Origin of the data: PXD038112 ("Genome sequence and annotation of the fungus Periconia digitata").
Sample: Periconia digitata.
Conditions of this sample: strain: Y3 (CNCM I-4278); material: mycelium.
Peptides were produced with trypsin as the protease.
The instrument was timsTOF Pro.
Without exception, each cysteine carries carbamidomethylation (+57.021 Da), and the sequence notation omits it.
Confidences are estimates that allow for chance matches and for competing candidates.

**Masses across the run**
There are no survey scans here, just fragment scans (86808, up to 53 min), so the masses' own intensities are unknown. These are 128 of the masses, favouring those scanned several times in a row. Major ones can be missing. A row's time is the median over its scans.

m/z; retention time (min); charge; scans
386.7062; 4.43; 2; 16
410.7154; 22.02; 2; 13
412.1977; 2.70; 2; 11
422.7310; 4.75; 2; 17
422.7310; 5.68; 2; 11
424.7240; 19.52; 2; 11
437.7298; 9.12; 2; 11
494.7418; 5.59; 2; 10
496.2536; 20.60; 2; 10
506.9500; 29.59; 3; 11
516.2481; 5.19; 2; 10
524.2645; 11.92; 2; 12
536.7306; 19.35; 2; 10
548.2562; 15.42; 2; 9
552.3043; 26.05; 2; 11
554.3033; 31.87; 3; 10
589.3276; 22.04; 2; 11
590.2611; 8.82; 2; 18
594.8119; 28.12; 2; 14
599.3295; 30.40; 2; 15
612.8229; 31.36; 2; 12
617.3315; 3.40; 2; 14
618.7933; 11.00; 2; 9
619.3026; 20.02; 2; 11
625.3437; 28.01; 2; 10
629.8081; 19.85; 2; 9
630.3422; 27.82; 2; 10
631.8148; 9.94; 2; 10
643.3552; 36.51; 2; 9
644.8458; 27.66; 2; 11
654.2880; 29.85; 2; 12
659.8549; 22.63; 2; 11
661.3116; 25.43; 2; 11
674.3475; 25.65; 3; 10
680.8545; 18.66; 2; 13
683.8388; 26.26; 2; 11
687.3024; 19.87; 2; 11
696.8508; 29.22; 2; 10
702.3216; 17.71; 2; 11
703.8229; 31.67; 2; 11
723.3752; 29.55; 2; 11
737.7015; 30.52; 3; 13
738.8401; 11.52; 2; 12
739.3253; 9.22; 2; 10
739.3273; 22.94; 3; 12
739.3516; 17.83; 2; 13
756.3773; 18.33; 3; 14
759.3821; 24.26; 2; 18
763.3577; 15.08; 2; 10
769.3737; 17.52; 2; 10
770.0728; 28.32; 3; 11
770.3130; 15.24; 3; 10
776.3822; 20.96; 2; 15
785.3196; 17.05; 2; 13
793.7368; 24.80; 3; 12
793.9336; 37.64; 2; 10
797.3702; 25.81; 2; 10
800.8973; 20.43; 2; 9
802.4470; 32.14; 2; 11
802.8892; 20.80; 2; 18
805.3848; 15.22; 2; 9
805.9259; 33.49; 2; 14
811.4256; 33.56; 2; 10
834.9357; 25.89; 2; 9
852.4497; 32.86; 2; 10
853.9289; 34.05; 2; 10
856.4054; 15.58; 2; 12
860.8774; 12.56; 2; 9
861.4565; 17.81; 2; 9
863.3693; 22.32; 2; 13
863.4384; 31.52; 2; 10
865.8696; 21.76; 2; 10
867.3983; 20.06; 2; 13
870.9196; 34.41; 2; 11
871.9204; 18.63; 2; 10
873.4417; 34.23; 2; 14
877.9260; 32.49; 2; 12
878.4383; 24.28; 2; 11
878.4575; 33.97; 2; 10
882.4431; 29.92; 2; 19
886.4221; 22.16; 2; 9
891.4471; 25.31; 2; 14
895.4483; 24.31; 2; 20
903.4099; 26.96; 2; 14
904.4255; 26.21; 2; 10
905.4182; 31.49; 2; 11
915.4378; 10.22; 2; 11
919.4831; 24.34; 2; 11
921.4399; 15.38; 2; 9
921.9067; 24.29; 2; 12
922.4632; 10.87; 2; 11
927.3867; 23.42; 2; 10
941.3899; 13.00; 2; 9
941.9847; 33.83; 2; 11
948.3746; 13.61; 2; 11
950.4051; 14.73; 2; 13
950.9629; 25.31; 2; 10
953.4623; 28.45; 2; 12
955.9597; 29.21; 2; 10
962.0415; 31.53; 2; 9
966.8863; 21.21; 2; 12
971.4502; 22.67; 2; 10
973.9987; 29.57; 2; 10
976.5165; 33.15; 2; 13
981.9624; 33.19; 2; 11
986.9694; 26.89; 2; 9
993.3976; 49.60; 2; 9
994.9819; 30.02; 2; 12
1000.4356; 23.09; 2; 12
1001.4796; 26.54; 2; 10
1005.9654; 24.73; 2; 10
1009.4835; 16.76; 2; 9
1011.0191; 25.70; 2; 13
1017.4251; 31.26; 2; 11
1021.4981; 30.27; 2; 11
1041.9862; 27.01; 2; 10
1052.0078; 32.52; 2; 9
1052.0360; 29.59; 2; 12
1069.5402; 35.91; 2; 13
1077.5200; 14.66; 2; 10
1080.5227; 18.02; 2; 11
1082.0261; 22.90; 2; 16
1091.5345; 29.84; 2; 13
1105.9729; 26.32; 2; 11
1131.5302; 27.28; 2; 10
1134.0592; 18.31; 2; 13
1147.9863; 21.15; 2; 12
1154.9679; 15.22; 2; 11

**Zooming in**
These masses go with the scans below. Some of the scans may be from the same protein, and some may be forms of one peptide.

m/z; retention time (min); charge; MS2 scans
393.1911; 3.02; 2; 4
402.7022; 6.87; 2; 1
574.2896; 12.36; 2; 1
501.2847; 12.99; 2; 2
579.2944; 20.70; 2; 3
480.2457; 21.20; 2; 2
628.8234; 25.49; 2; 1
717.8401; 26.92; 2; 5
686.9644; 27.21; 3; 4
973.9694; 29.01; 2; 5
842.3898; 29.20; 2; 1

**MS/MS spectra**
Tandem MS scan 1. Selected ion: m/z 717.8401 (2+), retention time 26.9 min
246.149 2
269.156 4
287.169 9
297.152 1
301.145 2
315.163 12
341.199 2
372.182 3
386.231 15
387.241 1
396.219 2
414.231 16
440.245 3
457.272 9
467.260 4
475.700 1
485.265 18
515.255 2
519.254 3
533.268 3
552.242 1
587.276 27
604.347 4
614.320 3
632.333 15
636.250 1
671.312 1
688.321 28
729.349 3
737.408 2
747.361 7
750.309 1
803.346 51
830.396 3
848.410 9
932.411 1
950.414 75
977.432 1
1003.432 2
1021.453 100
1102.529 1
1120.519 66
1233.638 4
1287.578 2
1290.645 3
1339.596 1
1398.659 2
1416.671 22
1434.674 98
Identified fragments:
587.276,y5
688.321,y6
803.346,y7
950.414,y8
1021.453,y9
1120.519,y10
315.163,b4
414.231,b5
485.265,b6
632.333,b7
747.361,b8
848.410,b9
932.411,y8-H2O
1003.432,y9-H2O
552.242,y10-NH3++
297.152,b4-H2O
396.219,b5-H2O
467.260,b6-H2O
614.320,b7-H2O
729.349,b8-H2O
830.396,b9-H2O
287.169,a4
457.272,a6
1434.674,parent
First choice: GSGIVAFDTPEDAR
Probability: 99%

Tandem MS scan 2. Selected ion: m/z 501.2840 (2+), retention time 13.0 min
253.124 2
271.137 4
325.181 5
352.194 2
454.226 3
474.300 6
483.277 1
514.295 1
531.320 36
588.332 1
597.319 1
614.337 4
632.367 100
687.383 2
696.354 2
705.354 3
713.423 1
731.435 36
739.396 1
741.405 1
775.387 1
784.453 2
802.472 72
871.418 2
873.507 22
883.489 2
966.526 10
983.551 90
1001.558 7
Identified fragments:
474.300,y4
531.320,y5
632.367,y6
731.435,y7
802.472,y8
873.507,y9
271.137,b3
514.295,y5-NH3
713.423,y7-H2O
784.453,y8-H2O
253.124,b3-H2O
352.194,b4-H2O
454.226,b5-NH3
1001.558,parent
First choice: QAAVTGSVIR
Probability: 99%

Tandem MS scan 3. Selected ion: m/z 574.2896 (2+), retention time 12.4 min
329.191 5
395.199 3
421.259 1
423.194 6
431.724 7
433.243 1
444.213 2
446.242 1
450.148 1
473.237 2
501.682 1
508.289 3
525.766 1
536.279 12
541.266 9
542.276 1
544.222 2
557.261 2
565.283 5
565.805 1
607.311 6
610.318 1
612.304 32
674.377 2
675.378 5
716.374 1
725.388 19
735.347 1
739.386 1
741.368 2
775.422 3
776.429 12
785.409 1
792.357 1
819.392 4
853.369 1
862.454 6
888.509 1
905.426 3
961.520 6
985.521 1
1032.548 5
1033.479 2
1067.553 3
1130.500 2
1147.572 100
Identified fragments:
329.191,y3
444.213,y4
541.266,y5
612.304,y6
725.388,y7
862.454,y8
431.724,y8++
961.520,y9
423.194,b4
536.279,b5
607.311,b6
819.392,b8
395.199,a4
565.283,parent-H2O++
1147.572,parent
First choice: ADVHIAPDGRP
Probability: 99%

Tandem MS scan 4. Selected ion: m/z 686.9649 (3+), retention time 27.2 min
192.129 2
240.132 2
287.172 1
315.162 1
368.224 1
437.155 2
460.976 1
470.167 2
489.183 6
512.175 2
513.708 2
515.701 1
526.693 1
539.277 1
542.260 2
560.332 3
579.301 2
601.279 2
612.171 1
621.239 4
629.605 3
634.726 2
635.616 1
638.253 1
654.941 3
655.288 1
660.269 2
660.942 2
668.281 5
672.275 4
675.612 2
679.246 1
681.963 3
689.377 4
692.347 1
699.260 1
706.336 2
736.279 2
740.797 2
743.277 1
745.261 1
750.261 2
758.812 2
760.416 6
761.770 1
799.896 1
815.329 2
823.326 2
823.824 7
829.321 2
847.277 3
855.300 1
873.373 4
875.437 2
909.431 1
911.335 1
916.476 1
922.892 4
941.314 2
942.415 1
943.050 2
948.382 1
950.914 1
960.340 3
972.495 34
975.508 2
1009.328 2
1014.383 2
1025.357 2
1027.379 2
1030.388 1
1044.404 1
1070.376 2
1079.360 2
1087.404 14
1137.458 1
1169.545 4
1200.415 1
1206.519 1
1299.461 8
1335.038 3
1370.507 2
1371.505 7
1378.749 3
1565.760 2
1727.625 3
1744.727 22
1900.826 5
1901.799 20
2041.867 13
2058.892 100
Identified fragments:
560.332,y5
689.377,y6
760.416,y7
875.437,y8
972.495,y9
758.812,y13++
823.326,y14++
1744.727,y15
1900.826,y17
950.914,y17++
315.162,b4
1087.404,b10
1299.461,b12
1370.507,b13
542.260,y10-NH3++
942.415,y17-NH3++
941.314,b9-H2O
1070.376,b10-NH3
287.172,a4
First choice: GTGVVEFESQPDAETAIQK, carrying an iron(III) ion in place of three protons (+52.911 Da) at an undetermined site
Probability: 90%

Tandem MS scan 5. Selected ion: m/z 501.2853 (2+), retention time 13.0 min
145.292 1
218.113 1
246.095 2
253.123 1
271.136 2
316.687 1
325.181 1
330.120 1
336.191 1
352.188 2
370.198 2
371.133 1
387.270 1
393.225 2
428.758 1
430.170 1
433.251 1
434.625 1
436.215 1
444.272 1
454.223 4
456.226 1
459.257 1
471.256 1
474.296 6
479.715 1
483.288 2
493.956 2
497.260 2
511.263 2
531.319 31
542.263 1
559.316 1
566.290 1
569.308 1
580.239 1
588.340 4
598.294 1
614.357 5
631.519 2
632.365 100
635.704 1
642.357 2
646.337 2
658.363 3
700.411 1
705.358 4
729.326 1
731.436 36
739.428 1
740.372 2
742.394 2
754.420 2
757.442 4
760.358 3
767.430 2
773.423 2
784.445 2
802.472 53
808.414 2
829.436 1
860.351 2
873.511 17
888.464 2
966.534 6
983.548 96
Same precursor as scan 2 and at about the same time. Shared peaks include scan 2's b3, y4, y5, y6, y7, y8 and y9.
Identified fragments:
387.270,y3
474.296,y4
531.319,y5
632.365,y6
316.687,y6++
731.436,y7
802.472,y8
873.511,y9
271.136,b3
370.198,b4
471.256,b5
614.357,y6-H2O
393.225,y8-NH3++
253.123,b3-H2O
352.188,b4-H2O
454.223,b5-NH3
First choice: QAAVTGSVIR
Probability: 99%

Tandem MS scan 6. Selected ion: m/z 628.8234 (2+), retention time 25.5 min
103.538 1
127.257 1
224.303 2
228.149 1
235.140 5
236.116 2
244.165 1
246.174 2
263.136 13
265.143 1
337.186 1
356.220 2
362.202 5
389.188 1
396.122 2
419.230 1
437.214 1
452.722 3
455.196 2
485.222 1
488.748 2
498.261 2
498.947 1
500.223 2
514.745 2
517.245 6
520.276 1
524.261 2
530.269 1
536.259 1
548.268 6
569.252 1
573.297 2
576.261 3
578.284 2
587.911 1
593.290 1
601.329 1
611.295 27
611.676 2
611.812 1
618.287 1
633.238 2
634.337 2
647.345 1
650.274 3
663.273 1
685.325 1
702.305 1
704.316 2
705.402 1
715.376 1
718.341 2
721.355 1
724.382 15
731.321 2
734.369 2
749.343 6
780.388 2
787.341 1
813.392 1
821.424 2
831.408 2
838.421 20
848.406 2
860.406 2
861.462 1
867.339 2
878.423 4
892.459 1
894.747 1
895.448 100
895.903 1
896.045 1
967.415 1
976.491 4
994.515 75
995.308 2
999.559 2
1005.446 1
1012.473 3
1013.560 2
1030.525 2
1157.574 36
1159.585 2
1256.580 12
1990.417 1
Identified fragments:
524.261,y4
611.295,y5
724.382,y6
838.421,y7
895.448,y8
994.515,y9
1157.574,y10
263.136,b2
362.202,b3
419.230,b4
593.290,y5-H2O
878.423,y8-NH3
976.491,y9-H2O
488.748,y9-H2O++
715.376,b7-H2O
235.140,a2
First choice: VYVGNLSYDVK
Probability: 98%

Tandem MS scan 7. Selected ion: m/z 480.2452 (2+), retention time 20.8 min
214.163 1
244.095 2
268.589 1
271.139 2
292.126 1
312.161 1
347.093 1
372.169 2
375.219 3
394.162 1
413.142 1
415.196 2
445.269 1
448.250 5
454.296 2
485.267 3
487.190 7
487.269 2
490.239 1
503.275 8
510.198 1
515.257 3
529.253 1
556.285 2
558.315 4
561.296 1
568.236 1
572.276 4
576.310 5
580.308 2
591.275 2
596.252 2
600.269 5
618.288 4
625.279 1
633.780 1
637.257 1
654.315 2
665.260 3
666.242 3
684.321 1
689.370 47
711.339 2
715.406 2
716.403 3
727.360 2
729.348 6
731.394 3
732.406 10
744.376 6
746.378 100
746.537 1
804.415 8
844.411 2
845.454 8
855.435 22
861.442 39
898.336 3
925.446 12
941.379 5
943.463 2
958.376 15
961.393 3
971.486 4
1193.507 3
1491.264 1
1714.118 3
Identified fragments:
375.219,y3
503.275,y4
689.370,y5
746.378,y6
845.454,y7
271.139,b3
485.267,y4-H2O
729.348,y6-NH3
487.190,internal GWQD
First choice: NVGWQDLK
Probability: 99%

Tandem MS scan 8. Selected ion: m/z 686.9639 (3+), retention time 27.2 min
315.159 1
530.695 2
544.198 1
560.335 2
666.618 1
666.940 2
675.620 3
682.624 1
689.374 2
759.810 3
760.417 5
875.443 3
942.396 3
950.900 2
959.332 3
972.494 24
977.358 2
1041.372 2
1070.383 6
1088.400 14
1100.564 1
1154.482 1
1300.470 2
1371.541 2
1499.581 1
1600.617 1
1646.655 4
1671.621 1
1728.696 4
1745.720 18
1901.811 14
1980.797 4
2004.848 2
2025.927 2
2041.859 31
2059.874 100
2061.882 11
The same precursor as scan 4 and at about the same time. A modification may sit on another residue here, which would move the fragments between the two sites. Recurring here: that scan's b4, y5, y6, y7, y8, y9 and y17++.
Identified fragments:
560.335,y5
689.374,y6
760.417,y7
875.443,y8
972.494,y9
1100.564,y10
950.900,y17++
315.159,b4
959.332,b9
1600.617,b15
1671.621,b16
942.396,y17-NH3++
1070.383,b10-NH3
First choice: GTGVVEFESQPDAETAIQK plus an iron(III) ion in place of three protons (+52.911 Da), site not determined
Probability: 90%

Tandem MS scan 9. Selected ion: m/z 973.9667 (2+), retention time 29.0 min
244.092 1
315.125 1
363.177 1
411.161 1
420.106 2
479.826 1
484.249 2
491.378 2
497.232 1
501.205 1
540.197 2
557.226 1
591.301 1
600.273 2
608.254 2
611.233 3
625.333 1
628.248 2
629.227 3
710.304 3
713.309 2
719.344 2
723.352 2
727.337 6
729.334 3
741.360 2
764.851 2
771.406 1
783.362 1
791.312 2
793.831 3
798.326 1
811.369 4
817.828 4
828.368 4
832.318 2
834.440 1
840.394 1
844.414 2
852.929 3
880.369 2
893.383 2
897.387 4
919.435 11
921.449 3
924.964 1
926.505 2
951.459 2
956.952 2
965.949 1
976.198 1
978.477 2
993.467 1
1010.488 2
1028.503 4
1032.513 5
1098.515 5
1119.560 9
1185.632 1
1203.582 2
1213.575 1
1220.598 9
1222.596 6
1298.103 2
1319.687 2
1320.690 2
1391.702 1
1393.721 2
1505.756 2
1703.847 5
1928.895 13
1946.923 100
Identified fragments:
363.177,y3
919.435,y8
1032.513,y9
1119.560,y10
1220.598,y11
1319.687,y12
1703.847,y16
244.092,b2
315.125,b3
557.226,b5
727.337,b7
1028.503,b10
1203.582,y11-NH3
540.197,b5-NH3
611.233,b6-NH3
710.304,b7-NH3
811.369,b8-NH3
1010.488,b10-H2O
1098.515,b11-NH3
1946.923,parent
1320.690,y12 isotope
First choice: DQAQNAVTSLSNQNLMGR
Probability: 99%

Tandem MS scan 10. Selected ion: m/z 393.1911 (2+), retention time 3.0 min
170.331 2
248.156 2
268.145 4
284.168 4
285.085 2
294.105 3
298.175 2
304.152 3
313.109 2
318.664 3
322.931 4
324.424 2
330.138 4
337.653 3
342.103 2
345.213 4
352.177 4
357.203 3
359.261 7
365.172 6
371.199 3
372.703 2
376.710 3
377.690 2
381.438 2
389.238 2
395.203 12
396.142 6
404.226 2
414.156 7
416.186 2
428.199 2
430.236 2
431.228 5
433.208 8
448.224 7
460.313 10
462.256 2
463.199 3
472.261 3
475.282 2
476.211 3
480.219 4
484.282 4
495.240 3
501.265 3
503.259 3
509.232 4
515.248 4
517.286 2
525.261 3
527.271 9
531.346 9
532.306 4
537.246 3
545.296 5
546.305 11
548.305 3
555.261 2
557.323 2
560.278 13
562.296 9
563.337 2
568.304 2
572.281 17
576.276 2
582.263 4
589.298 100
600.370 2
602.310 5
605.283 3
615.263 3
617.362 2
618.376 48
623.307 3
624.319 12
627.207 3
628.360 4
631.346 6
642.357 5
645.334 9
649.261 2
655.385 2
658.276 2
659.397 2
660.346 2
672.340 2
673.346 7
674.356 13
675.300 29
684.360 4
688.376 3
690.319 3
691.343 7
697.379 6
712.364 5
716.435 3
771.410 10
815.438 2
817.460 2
Identified fragments: none
First choice: unidentified

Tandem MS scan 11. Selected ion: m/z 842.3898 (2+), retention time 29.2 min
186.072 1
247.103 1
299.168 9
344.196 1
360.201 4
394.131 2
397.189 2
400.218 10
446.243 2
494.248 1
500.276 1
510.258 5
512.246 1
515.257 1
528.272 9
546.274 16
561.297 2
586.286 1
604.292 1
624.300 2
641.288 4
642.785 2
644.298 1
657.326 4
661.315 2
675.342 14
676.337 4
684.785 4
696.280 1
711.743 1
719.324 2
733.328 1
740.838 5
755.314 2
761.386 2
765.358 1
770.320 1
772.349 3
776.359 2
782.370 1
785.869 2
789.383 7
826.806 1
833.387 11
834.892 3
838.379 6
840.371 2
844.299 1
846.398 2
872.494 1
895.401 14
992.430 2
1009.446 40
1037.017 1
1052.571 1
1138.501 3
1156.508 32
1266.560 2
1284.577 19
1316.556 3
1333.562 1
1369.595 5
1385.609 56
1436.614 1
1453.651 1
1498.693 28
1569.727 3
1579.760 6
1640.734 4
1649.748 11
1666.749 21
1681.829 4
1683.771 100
Identified fragments:
360.201,y3
546.274,y4
838.379,y6
895.401,y7
1009.446,y8
1156.508,y9
1284.577,y10
642.785,y10++
1385.609,y11
1498.693,y12
1569.727,y13
299.168,b3
400.218,b4
528.272,b5
675.342,b6
789.383,b7
846.398,b8
1138.501,b10
1266.560,y10-H2O
684.785,y11-NH3++
740.838,y12-H2O++
776.359,y13-H2O++
510.258,b5-H2O
657.326,b6-H2O
772.349,b7-NH3
992.430,b9-NH3
500.276,a5
761.386,a7
833.387,parent-H2O++
1683.771,parent
First choice: NAITQFNGYEWQGR
Probability: 99%

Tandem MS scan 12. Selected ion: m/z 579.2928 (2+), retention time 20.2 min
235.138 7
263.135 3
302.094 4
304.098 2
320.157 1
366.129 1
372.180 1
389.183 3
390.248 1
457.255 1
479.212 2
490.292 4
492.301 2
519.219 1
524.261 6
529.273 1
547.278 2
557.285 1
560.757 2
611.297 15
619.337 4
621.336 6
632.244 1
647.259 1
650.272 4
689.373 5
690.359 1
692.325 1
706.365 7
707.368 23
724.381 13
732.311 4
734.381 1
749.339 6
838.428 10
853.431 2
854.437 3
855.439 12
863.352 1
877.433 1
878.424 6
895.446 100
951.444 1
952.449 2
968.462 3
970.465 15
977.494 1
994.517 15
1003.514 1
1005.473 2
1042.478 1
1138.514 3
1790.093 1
Compared with scan 6, this peptide measures about 99.06 Da lighter. Recurring here: scan 6's y4, y5, y6, y7, y8 and y9. Moved by the same mass: scan 6's b3 to 263.135 (b2 here).
Identified fragments:
524.261,y4
611.297,y5
724.381,y6
838.428,y7
895.446,y8
994.517,y9
263.135,b2
320.157,b3
547.278,b5
706.365,y6-H2O
707.368,y6-NH3
877.433,y8-H2O
878.424,y8-NH3
977.494,y9-NH3
529.273,b5-H2O
235.138,a2
366.129,internal SYD
479.212,internal LSYD
First choice: YVGNLSYDVK
Probability: 99%

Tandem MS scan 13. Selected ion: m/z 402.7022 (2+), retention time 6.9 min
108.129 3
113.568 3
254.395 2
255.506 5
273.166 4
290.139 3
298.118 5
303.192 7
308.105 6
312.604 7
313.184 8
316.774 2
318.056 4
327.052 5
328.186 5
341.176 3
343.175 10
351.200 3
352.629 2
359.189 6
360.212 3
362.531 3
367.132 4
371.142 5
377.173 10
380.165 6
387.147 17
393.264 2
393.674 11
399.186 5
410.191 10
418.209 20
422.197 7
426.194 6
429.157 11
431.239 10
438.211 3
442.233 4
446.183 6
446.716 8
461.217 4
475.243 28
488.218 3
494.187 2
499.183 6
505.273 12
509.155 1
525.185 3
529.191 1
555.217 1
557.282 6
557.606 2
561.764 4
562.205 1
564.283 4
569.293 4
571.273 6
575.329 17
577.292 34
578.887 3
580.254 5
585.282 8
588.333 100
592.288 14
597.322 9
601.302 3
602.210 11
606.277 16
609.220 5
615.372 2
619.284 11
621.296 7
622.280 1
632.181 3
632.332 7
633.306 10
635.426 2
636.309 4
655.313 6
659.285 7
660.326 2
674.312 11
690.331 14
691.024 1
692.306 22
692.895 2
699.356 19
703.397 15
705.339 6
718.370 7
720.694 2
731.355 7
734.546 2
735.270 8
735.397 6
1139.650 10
Identified fragments: none
First choice: no confident match

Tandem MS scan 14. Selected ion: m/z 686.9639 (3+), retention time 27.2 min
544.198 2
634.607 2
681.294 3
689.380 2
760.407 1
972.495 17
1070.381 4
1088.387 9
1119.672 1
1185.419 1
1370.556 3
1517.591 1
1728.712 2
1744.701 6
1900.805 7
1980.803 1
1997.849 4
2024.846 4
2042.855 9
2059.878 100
Identified fragments:
689.380,y6
972.495,y9
1744.701,y15
1900.805,y17
First choice: GTGVVEFESQPDAETAIQK with an iron(III) ion in place of three protons (+52.911 Da) (unlocalised)
Probability: 40%

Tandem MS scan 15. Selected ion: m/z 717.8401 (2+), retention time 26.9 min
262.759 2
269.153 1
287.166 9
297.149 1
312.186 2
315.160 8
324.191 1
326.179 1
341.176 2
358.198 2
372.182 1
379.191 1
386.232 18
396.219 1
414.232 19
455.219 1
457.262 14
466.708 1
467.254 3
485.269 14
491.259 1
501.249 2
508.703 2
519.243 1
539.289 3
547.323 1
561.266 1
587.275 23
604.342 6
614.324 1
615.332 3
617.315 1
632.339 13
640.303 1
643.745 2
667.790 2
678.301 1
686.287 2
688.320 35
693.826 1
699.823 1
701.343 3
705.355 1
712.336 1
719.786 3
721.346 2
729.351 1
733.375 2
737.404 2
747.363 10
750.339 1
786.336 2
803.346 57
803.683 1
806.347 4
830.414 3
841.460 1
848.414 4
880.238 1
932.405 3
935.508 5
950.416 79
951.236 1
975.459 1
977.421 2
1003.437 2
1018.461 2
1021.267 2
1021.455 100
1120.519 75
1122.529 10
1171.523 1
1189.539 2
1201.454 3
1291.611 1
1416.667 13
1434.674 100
Same precursor as scan 1 and at about the same time. Recurring here: scan 1's b8, b9, y5, y6, y7, y8, y9 and y10.
Identified fragments:
587.275,y5
688.320,y6
803.346,y7
950.416,y8
1021.455,y9
1120.519,y10
617.315,y11++
315.160,b4
414.232,b5
485.269,b6
632.339,b7
747.363,b8
848.414,b9
1189.539,b12
932.405,y8-H2O
466.708,y8-H2O++
1003.437,y9-H2O
297.149,b4-H2O
396.219,b5-H2O
467.254,b6-H2O
614.324,b7-H2O
729.351,b8-H2O
830.414,b9-H2O
1171.523,b12-H2O
604.342,a7
1434.674,parent
First choice: GSGIVAFDTPEDAR
Probability: 99%

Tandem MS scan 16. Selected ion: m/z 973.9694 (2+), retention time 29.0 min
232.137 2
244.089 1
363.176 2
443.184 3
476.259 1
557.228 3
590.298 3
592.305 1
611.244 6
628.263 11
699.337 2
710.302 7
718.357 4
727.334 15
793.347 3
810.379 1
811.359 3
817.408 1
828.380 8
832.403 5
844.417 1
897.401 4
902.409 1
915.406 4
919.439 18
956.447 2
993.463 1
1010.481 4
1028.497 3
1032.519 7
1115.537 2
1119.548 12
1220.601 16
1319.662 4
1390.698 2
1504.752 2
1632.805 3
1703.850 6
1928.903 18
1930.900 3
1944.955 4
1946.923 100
Same precursor as scan 9 and at about the same time. Shared peaks include scan 9's b10, y3, y8, y9, y10, y11, y12 and y16.
Identified fragments:
232.137,y2
363.176,y3
476.259,y4
590.298,y5
718.357,y6
832.403,y7
919.439,y8
1032.519,y9
1119.548,y10
1220.601,y11
1319.662,y12
1390.698,y13
1504.752,y14
1632.805,y15
1703.850,y16
244.089,b2
443.184,b4
557.228,b5
628.263,b6
727.334,b7
828.380,b8
915.406,b9
1028.497,b10
1115.537,b11
902.409,y8-NH3
611.244,b6-NH3
710.302,b7-NH3
810.379,b8-H2O
811.359,b8-NH3
897.401,b9-H2O
1010.481,b10-H2O
699.337,a7
1946.923,parent
First choice: DQAQNAVTSLSNQNLMGR
Probability: 99%

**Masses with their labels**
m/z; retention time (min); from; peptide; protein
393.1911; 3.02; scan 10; unassigned; -
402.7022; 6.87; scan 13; unassigned; -
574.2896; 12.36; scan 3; ADVHIAPDGRP; RRM domain-containing protein (A0A9W4UFY6)
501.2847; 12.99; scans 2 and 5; QAAVTGSVIR; RRM domain-containing protein (A0A9W4UFY6)
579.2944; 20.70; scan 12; YVGNLSYDVK; RRM domain-containing protein (A0A9W4UFY6)
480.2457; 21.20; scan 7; NVGWQDLK; RRM domain-containing protein (A0A9W4UFY6)
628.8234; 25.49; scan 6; VYVGNLSYDVK; RRM domain-containing protein (A0A9W4UFY6)
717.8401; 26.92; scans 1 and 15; GSGIVAFDTPEDAR; RRM domain-containing protein (A0A9W4UFY6)
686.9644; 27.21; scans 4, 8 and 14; GTGVVEFESQPDAETAIQK with an iron(III) ion in place of three protons (+52.911 Da) (unlocalised); RRM domain-containing protein (A0A9W4UFY6)
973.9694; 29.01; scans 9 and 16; DQAQNAVTSLSNQNLMGR; RRM domain-containing protein (A0A9W4UFY6)
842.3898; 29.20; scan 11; NAITQFNGYEWQGR; RRM domain-containing protein (A0A9W4UFY6)

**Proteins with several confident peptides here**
- Scans 1, 2, 3, 4, 5, 6, 7, 8, 9, 11, 12, 15 and 16: 9 peptides of RRM domain-containing protein (PDIGIT_LOCUS8314, A0A9W4UFY6). These scans cover residues 95-105, 144-161, 223-230, 235-255, 257-284 and 424-442 of its 484 residues. Scan 14 may belong here too.